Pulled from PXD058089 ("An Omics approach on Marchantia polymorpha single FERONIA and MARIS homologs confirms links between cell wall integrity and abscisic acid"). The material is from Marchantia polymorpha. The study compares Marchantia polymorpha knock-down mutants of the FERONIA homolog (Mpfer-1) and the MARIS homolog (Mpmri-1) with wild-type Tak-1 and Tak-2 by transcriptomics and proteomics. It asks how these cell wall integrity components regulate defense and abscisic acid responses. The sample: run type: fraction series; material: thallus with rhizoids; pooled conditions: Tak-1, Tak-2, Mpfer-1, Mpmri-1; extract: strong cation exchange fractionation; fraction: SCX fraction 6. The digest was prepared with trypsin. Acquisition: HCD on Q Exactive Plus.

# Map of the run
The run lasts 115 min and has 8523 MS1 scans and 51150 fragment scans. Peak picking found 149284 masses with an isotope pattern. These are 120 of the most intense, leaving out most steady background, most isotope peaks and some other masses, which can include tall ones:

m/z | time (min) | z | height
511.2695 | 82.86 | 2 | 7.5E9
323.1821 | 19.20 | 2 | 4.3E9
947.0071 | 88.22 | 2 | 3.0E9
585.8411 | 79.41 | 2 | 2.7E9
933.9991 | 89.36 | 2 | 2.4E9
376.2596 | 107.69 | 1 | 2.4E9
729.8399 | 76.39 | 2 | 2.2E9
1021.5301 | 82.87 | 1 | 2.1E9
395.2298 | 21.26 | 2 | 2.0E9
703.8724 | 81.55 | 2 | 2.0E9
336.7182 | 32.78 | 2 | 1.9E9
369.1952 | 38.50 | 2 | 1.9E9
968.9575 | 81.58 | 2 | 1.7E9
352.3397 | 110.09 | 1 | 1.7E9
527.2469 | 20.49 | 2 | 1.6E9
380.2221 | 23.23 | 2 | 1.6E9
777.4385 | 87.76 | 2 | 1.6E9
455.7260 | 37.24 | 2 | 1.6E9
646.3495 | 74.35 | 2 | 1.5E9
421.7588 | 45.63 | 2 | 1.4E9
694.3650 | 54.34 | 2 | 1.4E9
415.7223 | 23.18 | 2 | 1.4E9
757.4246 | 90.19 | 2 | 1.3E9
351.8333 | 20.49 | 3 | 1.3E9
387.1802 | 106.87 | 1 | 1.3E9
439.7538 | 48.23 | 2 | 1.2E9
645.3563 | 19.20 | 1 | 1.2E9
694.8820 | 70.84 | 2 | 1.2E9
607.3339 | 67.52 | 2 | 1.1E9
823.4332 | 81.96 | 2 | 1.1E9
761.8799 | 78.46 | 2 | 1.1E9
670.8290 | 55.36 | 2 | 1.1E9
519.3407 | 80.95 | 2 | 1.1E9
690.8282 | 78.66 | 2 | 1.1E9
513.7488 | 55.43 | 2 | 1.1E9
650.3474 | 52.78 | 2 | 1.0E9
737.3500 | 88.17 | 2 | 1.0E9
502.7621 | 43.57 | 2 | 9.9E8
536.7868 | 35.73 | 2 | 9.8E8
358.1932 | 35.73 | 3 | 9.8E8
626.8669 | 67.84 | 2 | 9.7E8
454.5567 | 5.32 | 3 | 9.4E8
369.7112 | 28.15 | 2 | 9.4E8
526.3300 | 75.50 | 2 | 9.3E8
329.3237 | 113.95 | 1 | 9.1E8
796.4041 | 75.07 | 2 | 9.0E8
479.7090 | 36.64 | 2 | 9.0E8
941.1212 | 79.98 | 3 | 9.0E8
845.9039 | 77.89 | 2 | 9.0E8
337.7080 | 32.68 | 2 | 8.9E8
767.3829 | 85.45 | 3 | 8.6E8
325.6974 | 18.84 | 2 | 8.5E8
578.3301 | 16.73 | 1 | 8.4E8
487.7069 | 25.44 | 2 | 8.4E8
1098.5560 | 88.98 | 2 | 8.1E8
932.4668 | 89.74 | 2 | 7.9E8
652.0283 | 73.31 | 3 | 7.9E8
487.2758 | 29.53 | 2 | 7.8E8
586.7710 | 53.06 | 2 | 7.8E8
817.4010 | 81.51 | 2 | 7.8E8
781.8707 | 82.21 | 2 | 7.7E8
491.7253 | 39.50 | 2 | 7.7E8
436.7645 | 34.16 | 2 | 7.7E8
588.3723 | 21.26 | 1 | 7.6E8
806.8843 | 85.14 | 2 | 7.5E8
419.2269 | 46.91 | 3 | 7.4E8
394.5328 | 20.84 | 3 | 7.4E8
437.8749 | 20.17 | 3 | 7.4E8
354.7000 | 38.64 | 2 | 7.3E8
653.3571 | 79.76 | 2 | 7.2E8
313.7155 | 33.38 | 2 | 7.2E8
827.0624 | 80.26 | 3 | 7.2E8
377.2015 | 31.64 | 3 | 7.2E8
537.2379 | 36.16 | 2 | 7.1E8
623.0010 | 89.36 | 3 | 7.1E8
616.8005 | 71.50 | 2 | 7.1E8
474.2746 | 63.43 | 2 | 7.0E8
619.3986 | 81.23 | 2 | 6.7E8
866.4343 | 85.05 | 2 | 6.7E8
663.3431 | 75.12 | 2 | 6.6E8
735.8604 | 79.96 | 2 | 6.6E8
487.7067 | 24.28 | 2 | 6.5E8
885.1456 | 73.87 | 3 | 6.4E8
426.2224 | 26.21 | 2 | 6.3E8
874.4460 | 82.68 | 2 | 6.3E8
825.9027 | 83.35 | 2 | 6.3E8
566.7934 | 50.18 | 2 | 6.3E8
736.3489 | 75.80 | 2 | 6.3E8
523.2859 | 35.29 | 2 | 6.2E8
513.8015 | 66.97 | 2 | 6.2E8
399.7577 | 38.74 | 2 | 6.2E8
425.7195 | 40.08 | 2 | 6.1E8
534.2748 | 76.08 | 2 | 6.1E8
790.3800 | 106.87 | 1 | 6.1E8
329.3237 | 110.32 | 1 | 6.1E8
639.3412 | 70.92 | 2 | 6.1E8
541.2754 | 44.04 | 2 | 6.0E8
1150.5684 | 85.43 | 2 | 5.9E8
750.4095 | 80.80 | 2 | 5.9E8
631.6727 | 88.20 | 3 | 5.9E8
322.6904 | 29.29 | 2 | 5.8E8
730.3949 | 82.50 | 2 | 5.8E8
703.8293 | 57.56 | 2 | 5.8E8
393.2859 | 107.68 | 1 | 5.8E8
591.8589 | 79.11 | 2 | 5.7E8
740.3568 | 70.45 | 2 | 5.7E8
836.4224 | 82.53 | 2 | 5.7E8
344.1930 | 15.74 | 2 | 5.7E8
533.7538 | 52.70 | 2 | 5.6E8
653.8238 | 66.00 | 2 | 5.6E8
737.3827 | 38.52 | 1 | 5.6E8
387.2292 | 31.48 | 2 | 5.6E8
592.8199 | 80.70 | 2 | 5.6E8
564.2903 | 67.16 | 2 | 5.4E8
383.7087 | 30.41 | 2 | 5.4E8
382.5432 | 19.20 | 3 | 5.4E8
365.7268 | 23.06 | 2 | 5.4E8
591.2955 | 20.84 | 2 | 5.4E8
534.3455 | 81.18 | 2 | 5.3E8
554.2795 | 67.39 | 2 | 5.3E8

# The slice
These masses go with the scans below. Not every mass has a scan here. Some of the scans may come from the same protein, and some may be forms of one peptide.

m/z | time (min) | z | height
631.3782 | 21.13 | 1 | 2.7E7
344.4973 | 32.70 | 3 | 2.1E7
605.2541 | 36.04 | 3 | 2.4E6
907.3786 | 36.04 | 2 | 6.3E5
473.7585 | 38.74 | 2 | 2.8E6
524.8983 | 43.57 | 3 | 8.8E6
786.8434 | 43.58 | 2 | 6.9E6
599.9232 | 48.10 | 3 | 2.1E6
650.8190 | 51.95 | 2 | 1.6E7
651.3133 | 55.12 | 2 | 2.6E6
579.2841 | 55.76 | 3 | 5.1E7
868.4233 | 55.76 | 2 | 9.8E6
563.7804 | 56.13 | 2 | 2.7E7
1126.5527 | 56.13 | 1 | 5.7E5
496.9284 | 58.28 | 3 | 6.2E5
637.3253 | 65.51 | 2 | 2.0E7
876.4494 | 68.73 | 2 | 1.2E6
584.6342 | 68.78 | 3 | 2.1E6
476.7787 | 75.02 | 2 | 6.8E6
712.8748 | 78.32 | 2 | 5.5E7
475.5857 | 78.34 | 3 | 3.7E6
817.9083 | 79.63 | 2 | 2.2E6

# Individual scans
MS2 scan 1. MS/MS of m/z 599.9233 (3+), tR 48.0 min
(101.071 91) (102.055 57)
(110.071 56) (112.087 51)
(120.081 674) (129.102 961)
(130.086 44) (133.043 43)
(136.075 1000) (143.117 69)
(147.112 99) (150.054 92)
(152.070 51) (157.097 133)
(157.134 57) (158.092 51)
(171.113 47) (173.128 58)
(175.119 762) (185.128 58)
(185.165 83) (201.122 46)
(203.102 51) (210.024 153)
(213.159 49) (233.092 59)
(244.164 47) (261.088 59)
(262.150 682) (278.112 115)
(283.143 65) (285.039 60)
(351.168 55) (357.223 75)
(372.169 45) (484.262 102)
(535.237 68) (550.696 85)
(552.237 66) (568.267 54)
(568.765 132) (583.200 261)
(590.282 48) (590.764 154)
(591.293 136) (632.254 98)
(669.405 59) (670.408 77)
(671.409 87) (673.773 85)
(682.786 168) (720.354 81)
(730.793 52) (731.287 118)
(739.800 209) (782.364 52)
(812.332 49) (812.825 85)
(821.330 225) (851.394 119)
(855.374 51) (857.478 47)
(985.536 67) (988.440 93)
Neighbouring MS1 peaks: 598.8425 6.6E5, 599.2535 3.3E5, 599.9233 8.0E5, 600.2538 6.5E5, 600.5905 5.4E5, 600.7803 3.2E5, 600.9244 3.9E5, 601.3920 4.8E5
Suggested sequence: GVYNTC(+57.02)DHMETLDSR - firm, 99%
Source protein: Glucose-6-phosphate 1-dehydrogenase (Mp_7g18890, A0AAF6C188)
Ion assignments:
102.055 E immonium
110.071 H immonium
112.087 R-NH3 immonium
129.102 a2
133.043 C(cam) immonium
136.075 Y immonium
157.097 b2
158.092 y1-NH3
175.119 y1
261.088 int. ME
262.150 y2
278.112 int. YN
552.237 y9²⁺
632.254 y10²⁺
673.773 y11-H2O²⁺
682.786 y11²⁺
720.354 y6
730.793 y12-H2O²⁺
731.287 y12-NH3²⁺
739.800 y12²⁺
812.332 b14²⁺
812.825 y13-NH3²⁺
821.330 y13²⁺
851.394 y7
988.440 y8

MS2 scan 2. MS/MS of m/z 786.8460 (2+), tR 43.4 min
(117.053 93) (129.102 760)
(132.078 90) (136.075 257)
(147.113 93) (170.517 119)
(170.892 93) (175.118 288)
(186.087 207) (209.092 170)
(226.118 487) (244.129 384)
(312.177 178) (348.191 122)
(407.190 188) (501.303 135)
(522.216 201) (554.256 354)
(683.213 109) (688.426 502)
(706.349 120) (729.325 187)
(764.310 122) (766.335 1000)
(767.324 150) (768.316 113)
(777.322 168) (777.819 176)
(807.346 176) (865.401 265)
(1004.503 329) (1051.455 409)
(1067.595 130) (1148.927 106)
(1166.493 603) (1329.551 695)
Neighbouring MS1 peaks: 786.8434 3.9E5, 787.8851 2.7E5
Suggested sequence: DKYDGEVPDSYER - firm, 99%
Source protein: Glucose-6-phosphate 1-dehydrogenase (Mp_7g18890, A0AAF6C188)
Ion assignments:
136.075 Y immonium
175.118 y1
226.118 b2-H2O
244.129 b2
407.190 b3
522.216 b4
554.256 y4
729.325 y12²⁺
766.335 y6
807.346 b7
865.401 y7
1051.455 y9
1166.493 y10
1329.551 y11

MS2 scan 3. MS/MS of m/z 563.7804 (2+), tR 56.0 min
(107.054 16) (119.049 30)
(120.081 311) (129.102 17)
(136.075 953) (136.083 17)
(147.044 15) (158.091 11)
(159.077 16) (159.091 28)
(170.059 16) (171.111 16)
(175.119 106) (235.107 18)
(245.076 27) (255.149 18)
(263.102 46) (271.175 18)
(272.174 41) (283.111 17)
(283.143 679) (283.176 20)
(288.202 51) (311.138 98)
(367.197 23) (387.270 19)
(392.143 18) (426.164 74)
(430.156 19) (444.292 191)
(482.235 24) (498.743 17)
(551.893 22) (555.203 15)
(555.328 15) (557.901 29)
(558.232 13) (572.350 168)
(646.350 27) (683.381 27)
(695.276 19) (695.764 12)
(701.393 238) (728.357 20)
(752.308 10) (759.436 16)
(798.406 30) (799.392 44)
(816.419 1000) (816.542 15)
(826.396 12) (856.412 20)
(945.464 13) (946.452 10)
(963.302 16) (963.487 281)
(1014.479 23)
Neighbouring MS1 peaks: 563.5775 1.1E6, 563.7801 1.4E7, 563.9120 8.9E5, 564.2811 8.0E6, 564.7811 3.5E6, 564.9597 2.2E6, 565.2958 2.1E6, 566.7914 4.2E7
Suggested sequence: YFDEQGVIR - firm, 99%
Source protein: Glucose-6-phosphate 1-dehydrogenase (Mp_7g18890, A0AAF6C188)
Ion assignments:
120.081 F immonium
136.075 Y immonium
158.091 y1-NH3
175.119 y1
235.107 int. FD-CO
245.076 int. DE
263.102 int. FD
271.175 y2-NH3
283.143 a2
288.202 y2
311.138 b2
387.270 y3
392.143 int. FDE
426.164 b3
430.156 int. DEQG
444.292 y4
555.203 b4
555.328 y5-NH3
572.350 y5
683.381 y6-H2O
701.393 y6
798.406 y7-H2O
799.392 y7-NH3
816.419 y7
946.452 y8-NH3
963.487 y8

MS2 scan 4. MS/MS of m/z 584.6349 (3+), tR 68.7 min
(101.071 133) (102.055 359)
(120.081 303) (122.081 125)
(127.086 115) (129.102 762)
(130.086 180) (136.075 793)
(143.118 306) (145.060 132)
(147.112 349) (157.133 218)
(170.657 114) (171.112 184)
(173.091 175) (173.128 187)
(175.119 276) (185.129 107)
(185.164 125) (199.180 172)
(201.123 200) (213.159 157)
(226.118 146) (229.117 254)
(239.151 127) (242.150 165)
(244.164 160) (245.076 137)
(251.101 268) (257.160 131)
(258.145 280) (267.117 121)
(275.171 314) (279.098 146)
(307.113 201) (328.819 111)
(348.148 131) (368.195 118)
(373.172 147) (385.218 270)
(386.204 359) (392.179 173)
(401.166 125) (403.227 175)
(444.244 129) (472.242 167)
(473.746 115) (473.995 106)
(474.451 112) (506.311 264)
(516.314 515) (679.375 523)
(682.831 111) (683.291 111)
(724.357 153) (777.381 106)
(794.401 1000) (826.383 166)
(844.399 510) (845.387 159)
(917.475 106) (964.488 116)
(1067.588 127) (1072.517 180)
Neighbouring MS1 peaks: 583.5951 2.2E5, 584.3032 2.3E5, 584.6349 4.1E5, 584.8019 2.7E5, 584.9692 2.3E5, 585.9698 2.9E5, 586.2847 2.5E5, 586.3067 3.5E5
Suggested sequence: VKDEVESGLDYLQQK with an M+1 precursor - firm, 99%
Source protein: Phospholipid/glycerol acyltransferase domain-containing protein (AXG93_673s1450, A0A176WID5)
Ion assignments:
101.071 Q immonium
102.055 E immonium
129.102 y1-H2O
130.086 y1-NH3
136.075 Y immonium
143.118 int. GL-CO
145.060 int. SG
147.112 y1
171.112 int. GL
201.123 int. EV-CO
229.117 int. EV
242.150 int. LQ
245.076 int. DE
251.101 int. DY-CO
257.160 y2-H2O
258.145 y2-NH3
275.171 y2
279.098 int. DY
373.172 int. KDE
385.218 y3-H2O
386.204 y3-NH3
392.179 int. LDY
403.227 y3
444.244 a4
472.242 b4
473.746 y8-H2O²⁺
516.314 y4
679.375 y5
777.381 y6-NH3
794.401 y6
826.383 b8-H2O
844.399 b8
1072.517 b10

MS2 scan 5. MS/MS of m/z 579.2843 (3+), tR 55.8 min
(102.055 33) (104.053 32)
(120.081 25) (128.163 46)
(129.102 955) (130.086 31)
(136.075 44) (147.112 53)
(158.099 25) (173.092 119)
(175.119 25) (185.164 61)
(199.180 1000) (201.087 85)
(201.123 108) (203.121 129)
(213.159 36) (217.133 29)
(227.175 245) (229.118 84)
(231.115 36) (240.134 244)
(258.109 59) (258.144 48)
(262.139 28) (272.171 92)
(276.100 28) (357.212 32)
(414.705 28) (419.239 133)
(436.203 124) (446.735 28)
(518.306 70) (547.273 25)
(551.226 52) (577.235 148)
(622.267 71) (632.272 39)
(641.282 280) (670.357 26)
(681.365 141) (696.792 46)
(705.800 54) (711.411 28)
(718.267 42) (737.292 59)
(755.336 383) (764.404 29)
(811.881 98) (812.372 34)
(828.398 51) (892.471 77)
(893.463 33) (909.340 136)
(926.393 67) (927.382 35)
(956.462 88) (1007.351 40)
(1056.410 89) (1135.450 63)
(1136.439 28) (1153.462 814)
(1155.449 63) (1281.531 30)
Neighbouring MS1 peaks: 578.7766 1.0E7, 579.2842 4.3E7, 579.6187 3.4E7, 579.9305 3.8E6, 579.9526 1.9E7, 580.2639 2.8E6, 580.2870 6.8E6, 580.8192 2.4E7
Suggested sequence: LIVEKPFGDDADSSDK - firm, 99%
Source protein: Glucose-6-phosphate 1-dehydrogenase (Mp_7g18890, A0AAF6C188)
Ion assignments:
102.055 E immonium
120.081 F immonium
129.102 y1-H2O
130.086 y1-NH3
147.112 y1
185.164 int. IV-CO
199.180 a2
201.123 int. VE-CO
213.159 int. IV
227.175 b2
229.118 int. VE
240.134 int. EK-H2O
258.144 int. EK
262.139 y2
357.212 int. VEK
436.203 y4
551.226 y5
577.235 y11²⁺
622.267 y6
632.272 y12-H2O²⁺
641.282 y12²⁺
696.792 y13-H2O²⁺
705.800 y13²⁺
737.292 y7
755.336 y14²⁺
811.881 y15²⁺
909.340 y9
1056.410 y10
1135.450 y11-H2O
1136.439 y11-NH3
1153.462 y11
Probably co-isolated: AEGAM(+15.99)YVFPR, 2+, precursor 578.78. Ions: y1 175.119, b2 201.087, b3 258.109, y2 272.171, y3 419.239, y4 518.306, y5 681.365, y8 956.462

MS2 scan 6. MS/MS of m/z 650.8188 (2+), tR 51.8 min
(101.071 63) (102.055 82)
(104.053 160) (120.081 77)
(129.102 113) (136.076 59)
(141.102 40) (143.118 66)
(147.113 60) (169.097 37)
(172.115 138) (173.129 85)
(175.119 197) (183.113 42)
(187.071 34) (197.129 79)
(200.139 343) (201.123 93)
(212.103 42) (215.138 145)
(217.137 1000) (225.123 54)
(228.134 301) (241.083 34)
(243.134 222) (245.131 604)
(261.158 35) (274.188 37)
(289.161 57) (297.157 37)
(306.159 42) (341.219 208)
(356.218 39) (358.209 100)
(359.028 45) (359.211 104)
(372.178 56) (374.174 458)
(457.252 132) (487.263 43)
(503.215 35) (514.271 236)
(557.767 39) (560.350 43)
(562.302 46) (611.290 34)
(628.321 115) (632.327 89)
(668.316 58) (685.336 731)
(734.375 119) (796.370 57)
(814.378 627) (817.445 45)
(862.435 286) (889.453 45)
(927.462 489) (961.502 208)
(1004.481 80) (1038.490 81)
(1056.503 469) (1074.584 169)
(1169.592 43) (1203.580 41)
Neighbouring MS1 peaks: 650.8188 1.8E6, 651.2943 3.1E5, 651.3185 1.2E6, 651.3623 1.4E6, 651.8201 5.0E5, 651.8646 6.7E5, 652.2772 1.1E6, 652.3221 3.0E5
Suggested sequence: MLELEGNGPANR - firm, 99%
Source protein: Glucose-6-phosphate 1-dehydrogenase (Mp_7g18890, A0AAF6C188)
Ion assignments:
102.055 E immonium
104.053 M immonium
141.102 int. PA-CO
169.097 int. PA
175.119 y1
187.071 int. EG
215.138 int. LE-CO
217.137 a2
225.123 int. LE-H2O
243.134 int. LE
245.131 b2
289.161 y2
356.218 int. LEL
372.178 int. ELE
374.174 b3
457.252 y4
487.263 b4
514.271 y5
611.290 y6-NH3
628.321 y6
668.316 y7-NH3
685.336 y7
796.370 y8-H2O
814.378 y8
927.462 y9
1038.490 y10-H2O
1056.503 y10
1169.592 y11
Probably co-isolated: NILVQTAAASGTR, 2+, precursor 651.36. Ions: b2 228.134, b3 341.219, y8 734.375, y9 862.435, y10 961.502, y11 1074.584

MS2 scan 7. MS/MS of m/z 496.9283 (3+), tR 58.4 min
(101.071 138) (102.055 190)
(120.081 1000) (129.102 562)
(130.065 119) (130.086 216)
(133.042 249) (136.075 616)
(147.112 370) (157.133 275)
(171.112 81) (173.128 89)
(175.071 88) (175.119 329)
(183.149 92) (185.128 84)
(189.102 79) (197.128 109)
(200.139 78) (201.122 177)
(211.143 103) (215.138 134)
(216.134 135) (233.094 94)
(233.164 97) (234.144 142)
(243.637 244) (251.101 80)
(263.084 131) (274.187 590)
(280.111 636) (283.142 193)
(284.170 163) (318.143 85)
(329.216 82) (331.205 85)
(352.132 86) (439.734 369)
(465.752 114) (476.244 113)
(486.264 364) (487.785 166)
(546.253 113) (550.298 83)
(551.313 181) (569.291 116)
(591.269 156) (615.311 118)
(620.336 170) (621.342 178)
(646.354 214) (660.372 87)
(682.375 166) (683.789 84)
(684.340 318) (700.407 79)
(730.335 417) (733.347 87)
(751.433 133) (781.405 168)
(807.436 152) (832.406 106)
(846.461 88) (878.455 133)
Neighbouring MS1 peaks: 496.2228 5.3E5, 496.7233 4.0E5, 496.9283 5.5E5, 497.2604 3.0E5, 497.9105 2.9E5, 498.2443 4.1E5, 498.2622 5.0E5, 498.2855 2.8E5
Suggested sequence: SKIPGYLDEPDVR - firm, 99%
Source protein: Glucose-6-phosphate 1-dehydrogenase (Mp_7g18890, A0AAF6C188)
Ion assignments:
102.055 E immonium
136.075 Y immonium
175.119 y1
216.134 b2
243.637 y4²⁺
274.187 y2
318.143 int. PGY
329.216 b3
486.264 y4
546.253 int. PGYLD
615.311 y5
646.354 b6
730.335 y6

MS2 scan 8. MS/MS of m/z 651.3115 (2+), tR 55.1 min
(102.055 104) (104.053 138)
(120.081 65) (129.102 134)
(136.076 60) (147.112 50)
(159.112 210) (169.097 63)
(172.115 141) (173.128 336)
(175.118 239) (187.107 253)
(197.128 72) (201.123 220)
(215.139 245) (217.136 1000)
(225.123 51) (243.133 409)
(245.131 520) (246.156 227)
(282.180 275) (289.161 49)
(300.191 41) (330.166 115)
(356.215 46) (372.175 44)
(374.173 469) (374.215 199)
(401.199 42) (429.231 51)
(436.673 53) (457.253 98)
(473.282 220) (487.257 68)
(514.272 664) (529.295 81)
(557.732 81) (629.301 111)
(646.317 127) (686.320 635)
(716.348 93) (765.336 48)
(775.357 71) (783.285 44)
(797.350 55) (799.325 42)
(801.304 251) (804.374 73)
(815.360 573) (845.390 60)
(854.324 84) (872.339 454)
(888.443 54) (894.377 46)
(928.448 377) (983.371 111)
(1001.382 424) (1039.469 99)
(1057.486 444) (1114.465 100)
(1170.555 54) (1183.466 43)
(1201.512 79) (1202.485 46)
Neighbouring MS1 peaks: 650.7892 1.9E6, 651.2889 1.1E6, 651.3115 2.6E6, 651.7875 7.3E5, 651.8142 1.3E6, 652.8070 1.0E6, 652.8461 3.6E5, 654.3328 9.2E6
Compared with scan 6, this peptide measures about 0.99 Da heavier. Shared peaks include that scan's b2, b3, b4, y1, y2, y4 and y5. Moved by the same mass: scan 6's y6 to 629.301, y7 to 686.320, y8 to 815.360, y9 to 928.448, y10 to 1057.486.
Suggested sequence: MLELEGN(+0.98)GPANR - firm, 99%
Source protein: Glucose-6-phosphate 1-dehydrogenase (Mp_7g18890, A0AAF6C188)
Ion assignments:
102.055 E immonium
104.053 M immonium
169.097 int. PA
175.118 y1
215.139 int. LE-CO
217.136 a2
225.123 int. LE-H2O
243.133 int. LE
245.131 b2
289.161 y2
356.215 int. LEL
372.175 int. ELE
374.173 b3
457.253 y4
487.257 b4
514.272 y5
629.301 y6
686.320 y7
797.350 y8-H2O
815.360 y8
928.448 y9
1039.469 y10-H2O
1057.486 y10

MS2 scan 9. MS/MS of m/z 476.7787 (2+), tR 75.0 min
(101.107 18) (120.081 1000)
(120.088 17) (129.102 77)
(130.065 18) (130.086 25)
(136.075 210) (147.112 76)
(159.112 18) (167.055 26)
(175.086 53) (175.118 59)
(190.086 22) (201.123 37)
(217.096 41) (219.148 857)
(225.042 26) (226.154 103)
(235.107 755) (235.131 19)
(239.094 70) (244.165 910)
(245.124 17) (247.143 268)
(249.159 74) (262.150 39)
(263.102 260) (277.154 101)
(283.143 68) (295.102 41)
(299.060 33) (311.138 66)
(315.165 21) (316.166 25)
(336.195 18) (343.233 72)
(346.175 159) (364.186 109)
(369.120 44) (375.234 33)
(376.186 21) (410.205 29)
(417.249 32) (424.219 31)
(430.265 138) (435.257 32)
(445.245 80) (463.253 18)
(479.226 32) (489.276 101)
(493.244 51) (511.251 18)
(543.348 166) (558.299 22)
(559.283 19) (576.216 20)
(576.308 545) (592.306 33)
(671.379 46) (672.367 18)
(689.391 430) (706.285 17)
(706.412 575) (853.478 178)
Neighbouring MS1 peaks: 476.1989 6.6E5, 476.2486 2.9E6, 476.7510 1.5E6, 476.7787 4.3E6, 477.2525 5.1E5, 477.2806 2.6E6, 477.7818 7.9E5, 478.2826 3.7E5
Suggested sequence: VFYLSVPK - firm, 99%
Source protein: Glucose-6-phosphate 1-dehydrogenase (Mp_7g18890, A0AAF6C188)
Ion assignments:
101.107 K immonium
120.081 F immonium
129.102 y1-H2O
130.086 y1-NH3
136.075 Y immonium
147.112 y1
201.123 int. LS
219.148 a2
226.154 y2-H2O
244.165 y2
247.143 b2
249.159 int. YL-CO
277.154 int. YL
283.143 int. FY-CO
311.138 int. FY
343.233 y3
346.175 int. YLS-H2O
364.186 int. YLS
410.205 b3
424.219 int. FYL
430.265 y4
463.253 int. YLSV
511.251 int. FYLS
543.348 y5
592.306 b5-H2O
689.391 y6-NH3
706.412 y6
853.478 y7
Probably co-isolated: DFLSNLSR, 2+, precursor 476.25. Ions: y1 175.118, y2 262.150, b2 263.102, y3 375.234, b3 376.186, y4 489.276, y5 576.308

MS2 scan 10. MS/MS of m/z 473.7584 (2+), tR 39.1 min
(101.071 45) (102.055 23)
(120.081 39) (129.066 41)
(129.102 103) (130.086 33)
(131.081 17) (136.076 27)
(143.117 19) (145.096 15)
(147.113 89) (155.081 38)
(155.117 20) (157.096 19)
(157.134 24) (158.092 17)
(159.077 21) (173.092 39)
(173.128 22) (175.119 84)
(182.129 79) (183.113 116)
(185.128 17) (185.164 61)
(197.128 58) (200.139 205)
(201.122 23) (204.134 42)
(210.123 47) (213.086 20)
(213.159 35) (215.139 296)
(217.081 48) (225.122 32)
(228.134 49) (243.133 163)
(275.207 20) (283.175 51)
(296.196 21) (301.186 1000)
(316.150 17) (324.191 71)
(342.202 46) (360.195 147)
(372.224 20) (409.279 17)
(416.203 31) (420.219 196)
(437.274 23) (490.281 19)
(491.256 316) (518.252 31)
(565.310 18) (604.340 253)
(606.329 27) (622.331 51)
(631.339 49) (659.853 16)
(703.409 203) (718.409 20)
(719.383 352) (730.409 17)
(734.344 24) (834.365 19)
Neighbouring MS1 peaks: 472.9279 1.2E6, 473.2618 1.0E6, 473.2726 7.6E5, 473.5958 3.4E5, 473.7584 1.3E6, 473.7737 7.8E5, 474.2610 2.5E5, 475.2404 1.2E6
Suggested sequence: QVPGNLYR - firm, 98%
Source protein: Glucose-6-phosphate 1-dehydrogenase (Mp_7g18890, A0AAF6C188)
Ion assignments:
101.071 a1
136.076 Y immonium
158.092 y1-NH3
175.119 y1
200.139 a2
210.123 b2-H2O
228.134 b2
360.195 y6²⁺
565.310 y4
622.331 y5
719.383 y6
Probably co-isolated: EIVLAGTSR, 2+, precursor 473.27. Ions: b2 243.133, b3 342.202, y4 420.219, y5 491.256, y6 604.340, y7 703.409

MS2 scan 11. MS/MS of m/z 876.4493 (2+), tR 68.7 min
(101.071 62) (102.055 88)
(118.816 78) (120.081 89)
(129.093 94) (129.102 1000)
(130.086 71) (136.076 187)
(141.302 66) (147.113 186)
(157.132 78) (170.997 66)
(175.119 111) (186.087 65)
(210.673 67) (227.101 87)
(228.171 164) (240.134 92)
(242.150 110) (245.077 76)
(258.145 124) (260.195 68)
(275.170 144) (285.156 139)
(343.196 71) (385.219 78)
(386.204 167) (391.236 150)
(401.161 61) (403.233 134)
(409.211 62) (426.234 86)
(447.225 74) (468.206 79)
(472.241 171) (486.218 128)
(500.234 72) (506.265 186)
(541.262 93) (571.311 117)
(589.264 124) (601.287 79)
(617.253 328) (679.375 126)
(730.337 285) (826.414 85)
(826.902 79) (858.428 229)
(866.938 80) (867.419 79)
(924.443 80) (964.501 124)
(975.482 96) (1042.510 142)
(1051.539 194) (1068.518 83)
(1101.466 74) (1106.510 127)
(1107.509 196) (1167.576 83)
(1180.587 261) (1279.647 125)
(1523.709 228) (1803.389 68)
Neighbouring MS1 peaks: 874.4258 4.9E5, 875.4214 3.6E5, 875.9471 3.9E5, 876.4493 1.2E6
Suggested sequence: VKDEVESGLDYLQQK with an M+1 precursor - firm, 99%
Source protein: Phospholipid/glycerol acyltransferase domain-containing protein (AXG93_673s1450, A0A176WID5)
Ion assignments:
101.071 Q immonium
102.055 E immonium
129.102 y1-H2O
130.086 y1-NH3
136.076 Y immonium
147.113 y1
228.171 b2
258.145 y2-NH3
275.170 y2
343.196 b3
385.219 y3-H2O
386.204 y3-NH3
403.233 y3
472.241 b4
571.311 b5
679.375 y5
730.337 b13-NH3²⁺
826.414 y14²⁺
866.938 precursor-H2O²⁺
867.419 precursor-NH3²⁺
964.501 y8
1051.539 y9
1180.587 y10
1279.647 y11
1523.709 y13

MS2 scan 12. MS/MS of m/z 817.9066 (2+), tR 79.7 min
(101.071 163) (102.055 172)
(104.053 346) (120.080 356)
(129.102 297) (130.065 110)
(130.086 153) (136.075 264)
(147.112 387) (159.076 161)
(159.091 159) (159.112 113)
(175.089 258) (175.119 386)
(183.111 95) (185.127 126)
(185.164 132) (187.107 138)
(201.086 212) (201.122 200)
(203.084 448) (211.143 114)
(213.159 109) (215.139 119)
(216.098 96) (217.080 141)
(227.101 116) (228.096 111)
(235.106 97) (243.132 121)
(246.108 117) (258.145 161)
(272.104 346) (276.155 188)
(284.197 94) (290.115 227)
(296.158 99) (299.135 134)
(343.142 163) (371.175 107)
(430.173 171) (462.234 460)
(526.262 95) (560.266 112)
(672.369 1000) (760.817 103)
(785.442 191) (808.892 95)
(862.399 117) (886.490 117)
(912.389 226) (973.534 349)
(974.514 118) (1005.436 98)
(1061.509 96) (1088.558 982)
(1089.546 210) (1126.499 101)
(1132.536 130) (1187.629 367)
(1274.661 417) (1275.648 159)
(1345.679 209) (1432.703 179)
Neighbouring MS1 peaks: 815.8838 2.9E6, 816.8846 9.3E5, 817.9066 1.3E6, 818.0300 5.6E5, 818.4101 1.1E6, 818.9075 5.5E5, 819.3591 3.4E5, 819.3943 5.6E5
Suggested sequence: MASASVDSTLPIWEK - firm, 99%
Source protein: Phospholipid/glycerol acyltransferase domain-containing protein (AXG93_673s1450, A0A176WID5)
Ion assignments:
102.055 E immonium
104.053 M immonium
129.102 y1-H2O
130.086 y1-NH3
147.112 y1
159.076 int. AS
159.091 W immonium
159.112 int. SV-CO
175.089 a2
187.107 int. SV
203.084 b2
211.143 int. LP
215.139 int. TL
228.096 int. SAS-H2O
246.108 int. SAS
258.145 y2-H2O
272.104 b3-H2O
276.155 y2
290.115 b3
343.142 b4-H2O
430.173 b5-H2O
462.234 y3
526.262 int. PIWE
672.369 y5
785.442 y6
808.892 precursor-H2O²⁺
886.490 y7
973.534 y8
1088.558 y9
1187.629 y10
1274.661 y11
1345.679 y12
1432.703 y13

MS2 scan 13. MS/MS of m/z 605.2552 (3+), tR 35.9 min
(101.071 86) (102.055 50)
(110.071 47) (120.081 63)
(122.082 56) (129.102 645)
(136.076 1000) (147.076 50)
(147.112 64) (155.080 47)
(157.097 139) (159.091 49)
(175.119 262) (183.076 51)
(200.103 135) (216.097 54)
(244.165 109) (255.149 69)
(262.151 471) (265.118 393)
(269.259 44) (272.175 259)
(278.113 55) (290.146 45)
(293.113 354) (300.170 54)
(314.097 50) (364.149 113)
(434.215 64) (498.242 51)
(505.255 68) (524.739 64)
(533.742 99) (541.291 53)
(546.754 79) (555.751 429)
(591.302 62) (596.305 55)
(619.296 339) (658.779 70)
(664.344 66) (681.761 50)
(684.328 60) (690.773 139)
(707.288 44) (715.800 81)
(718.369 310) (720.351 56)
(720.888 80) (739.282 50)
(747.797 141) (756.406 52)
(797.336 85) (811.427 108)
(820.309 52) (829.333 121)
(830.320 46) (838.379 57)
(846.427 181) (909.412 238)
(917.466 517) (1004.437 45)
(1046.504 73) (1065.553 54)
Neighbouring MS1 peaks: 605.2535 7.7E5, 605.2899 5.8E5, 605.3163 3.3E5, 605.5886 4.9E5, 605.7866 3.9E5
Compared with scan 1, this peptide measures about 16.00 Da heavier. Recurring here: scan 1's b2, y1, y2 and y6. Shifted by that mass, divided by the ion's charge: scan 1's y8 to 1004.437, y11²⁺ to 690.773, y12²⁺ to 747.797, y13²⁺ to 829.333.
Suggested sequence: GVYNTC(+57.02)DHM(+15.99)ETLDSR - firm, 99%
Source protein: Glucose-6-phosphate 1-dehydrogenase (Mp_7g18890, A0AAF6C188)
Ion assignments:
102.055 E immonium
110.071 H immonium
129.102 a2
136.076 Y immonium
157.097 b2
175.119 y1
262.151 y2
591.302 y5
658.779 y11-CH4SO²⁺
681.761 y11-H2O²⁺
690.773 y11²⁺
715.800 y12-CH4SO²⁺
720.351 y6
739.282 y12-NH3²⁺
747.797 y12²⁺
797.336 y13-CH4SO²⁺
820.309 b14²⁺
829.333 y13²⁺
1004.437 y8
Probably co-isolated: YEAQVNAMQR, 2+, precursor 605.29. Ions: b2 293.113, b3 364.149, y3 434.215, y4 505.255, y5 619.296, y7 846.427, y9 1046.504

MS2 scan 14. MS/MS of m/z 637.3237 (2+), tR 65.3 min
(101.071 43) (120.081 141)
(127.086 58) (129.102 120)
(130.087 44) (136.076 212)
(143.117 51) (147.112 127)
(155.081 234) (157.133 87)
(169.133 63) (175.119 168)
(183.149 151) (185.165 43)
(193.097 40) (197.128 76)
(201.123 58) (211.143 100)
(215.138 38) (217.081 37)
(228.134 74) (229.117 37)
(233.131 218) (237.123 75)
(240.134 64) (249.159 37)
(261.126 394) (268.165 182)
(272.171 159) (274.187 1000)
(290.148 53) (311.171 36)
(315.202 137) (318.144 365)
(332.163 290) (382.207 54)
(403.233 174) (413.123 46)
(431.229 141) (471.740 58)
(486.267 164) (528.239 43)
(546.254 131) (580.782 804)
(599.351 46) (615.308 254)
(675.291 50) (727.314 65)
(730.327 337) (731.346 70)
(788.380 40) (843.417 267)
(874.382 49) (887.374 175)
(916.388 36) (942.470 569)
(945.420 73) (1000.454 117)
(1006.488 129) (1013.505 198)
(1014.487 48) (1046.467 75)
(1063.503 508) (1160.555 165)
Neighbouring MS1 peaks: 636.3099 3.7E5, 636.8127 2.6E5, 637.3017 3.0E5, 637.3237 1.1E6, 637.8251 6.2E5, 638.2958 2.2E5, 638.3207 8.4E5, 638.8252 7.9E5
Compared with scan 7, this peptide measures about 215.13 Da lighter. The peaks in common include that scan's y1, y2, y4, y5 and y6. Moved by the same mass: that scan's b6 to 431.229 (b4 here).
Suggested sequence: IPGYLDEPDVR - firm, 99%
Source protein: Glucose-6-phosphate 1-dehydrogenase (Mp_7g18890, A0AAF6C188)
Ion assignments:
127.086 int. PG-CO
136.076 Y immonium
155.081 int. PG
175.119 y1
183.149 a2
201.123 int. LD-CO
211.143 b2
229.117 int. LD
268.165 b3
274.187 y2
318.144 int. PGY
403.233 a4
431.229 b4
486.267 y4
546.254 int. PGYLD
580.782 y10²⁺
615.308 y5
730.327 y6
788.380 b7
843.417 y7
1000.454 b9
1006.488 y8
1046.467 y9-NH3
1063.503 y9
1160.555 y10

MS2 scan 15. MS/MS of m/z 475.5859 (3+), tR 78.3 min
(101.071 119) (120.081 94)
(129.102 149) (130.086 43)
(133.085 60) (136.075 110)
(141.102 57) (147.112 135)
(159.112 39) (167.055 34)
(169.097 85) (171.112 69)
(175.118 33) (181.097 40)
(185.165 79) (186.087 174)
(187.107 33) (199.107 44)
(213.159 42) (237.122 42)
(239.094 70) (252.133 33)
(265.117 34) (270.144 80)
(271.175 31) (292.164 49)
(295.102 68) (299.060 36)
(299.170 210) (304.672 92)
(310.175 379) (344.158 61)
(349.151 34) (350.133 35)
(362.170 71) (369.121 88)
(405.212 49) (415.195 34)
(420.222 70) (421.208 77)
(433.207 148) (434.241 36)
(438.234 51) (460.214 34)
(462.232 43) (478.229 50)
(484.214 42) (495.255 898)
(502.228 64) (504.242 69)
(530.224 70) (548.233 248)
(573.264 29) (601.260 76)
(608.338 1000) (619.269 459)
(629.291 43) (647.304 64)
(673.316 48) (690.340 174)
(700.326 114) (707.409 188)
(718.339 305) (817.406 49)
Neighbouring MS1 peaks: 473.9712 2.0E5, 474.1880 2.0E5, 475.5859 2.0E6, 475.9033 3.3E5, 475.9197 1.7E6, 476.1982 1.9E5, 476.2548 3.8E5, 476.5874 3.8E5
Suggested sequence: APTYADVVLGQYK - firm, 99%
Source protein: Glucose-6-phosphate 1-dehydrogenase (Mp_7g18890, A0AAF6C188)
Ion assignments:
101.071 Q immonium
129.102 y1-H2O
130.086 y1-NH3
136.075 Y immonium
141.102 a2
147.112 y1
169.097 b2
171.112 int. LG
181.097 int. PT-H2O
185.165 int. VL-CO
186.087 int. GQ
199.107 int. PT
213.159 int. VL
237.122 int. TY-CO
252.133 b3-H2O
265.117 int. TY
270.144 b3
292.164 y2-H2O
299.170 int. LGQ
304.672 y5²⁺
310.175 y2
344.158 int. PTY-H2O
349.151 int. GQY
350.133 int. YAD
362.170 int. PTY
405.212 a4
415.195 b4-H2O
420.222 y3-H2O
421.208 y3-NH3
433.207 b4
438.234 y3
462.232 int. LGQY
478.229 y4-NH3
495.255 y4
504.242 b5
548.233 int. PTYAD
601.260 b6-H2O
608.338 y5
619.269 b6
647.304 int. PTYADV
690.340 a7
700.326 b7-H2O
707.409 y6
718.339 b7
817.406 b8

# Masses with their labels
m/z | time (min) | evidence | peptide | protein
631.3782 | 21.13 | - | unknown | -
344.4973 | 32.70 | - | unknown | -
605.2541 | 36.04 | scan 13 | GVYNTC(+57.02)DHM(+15.99)ETLDSR | Glucose-6-phosphate 1-dehydrogenase (A0AAF6C188)
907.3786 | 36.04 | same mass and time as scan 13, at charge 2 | GVYNTC(+57.02)DHM(+15.99)ETLDSR | Glucose-6-phosphate 1-dehydrogenase (A0AAF6C188)
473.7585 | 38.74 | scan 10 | QVPGNLYR | Glucose-6-phosphate 1-dehydrogenase (A0AAF6C188)
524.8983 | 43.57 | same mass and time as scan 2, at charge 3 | DKYDGEVPDSYER | Glucose-6-phosphate 1-dehydrogenase (A0AAF6C188)
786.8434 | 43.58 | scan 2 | DKYDGEVPDSYER | Glucose-6-phosphate 1-dehydrogenase (A0AAF6C188)
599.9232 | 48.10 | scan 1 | GVYNTC(+57.02)DHMETLDSR | Glucose-6-phosphate 1-dehydrogenase (A0AAF6C188)
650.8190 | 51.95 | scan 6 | MLELEGNGPANR | Glucose-6-phosphate 1-dehydrogenase (A0AAF6C188)
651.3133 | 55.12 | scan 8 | MLELEGN(+0.98)GPANR | Glucose-6-phosphate 1-dehydrogenase (A0AAF6C188)
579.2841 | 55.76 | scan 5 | LIVEKPFGDDADSSDK | Glucose-6-phosphate 1-dehydrogenase (A0AAF6C188)
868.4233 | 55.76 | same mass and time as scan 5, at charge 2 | LIVEKPFGDDADSSDK | Glucose-6-phosphate 1-dehydrogenase (A0AAF6C188)
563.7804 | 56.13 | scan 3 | YFDEQGVIR | Glucose-6-phosphate 1-dehydrogenase (A0AAF6C188)
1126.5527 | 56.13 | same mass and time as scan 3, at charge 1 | YFDEQGVIR | Glucose-6-phosphate 1-dehydrogenase (A0AAF6C188)
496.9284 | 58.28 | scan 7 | SKIPGYLDEPDVR | Glucose-6-phosphate 1-dehydrogenase (A0AAF6C188)
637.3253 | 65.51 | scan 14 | IPGYLDEPDVR | Glucose-6-phosphate 1-dehydrogenase (A0AAF6C188)
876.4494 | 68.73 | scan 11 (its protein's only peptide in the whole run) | VKDEVESGLDYLQQK with an M+1 precursor | Phospholipid/glycerol acyltransferase domain-containing protein (A0A176WID5) (rests on one peptide)
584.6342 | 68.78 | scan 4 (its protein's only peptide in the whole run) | VKDEVESGLDYLQQK with an M+1 precursor | Phospholipid/glycerol acyltransferase domain-containing protein (A0A176WID5) (rests on one peptide)
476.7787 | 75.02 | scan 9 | VFYLSVPK | Glucose-6-phosphate 1-dehydrogenase (A0AAF6C188)
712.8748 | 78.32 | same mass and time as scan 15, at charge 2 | APTYADVVLGQYK | Glucose-6-phosphate 1-dehydrogenase (A0AAF6C188)
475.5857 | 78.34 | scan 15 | APTYADVVLGQYK | Glucose-6-phosphate 1-dehydrogenase (A0AAF6C188)
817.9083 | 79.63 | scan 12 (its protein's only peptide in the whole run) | MASASVDSTLPIWEK | Phospholipid/glycerol acyltransferase domain-containing protein (A0A176WID5) (rests on one peptide)

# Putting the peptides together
- Scans 1, 2, 3, 5, 6, 7, 8, 9, 10, 13, 14 and 15: 10 peptides of Glucose-6-phosphate 1-dehydrogenase (Mp_7g18890, A0AAF6C188). These scans cover residues 252-286, 309-324, 393-401, 441-453, 462-474, 520-527 and 577-589 of its 656 residues.
- Scans 4, 11 and 12: 2 peptides of Phospholipid/glycerol acyltransferase domain-containing protein (AXG93_673s1450, A0A176WID5). These scans cover residues 454-468 and 849-863 of its 891 residues.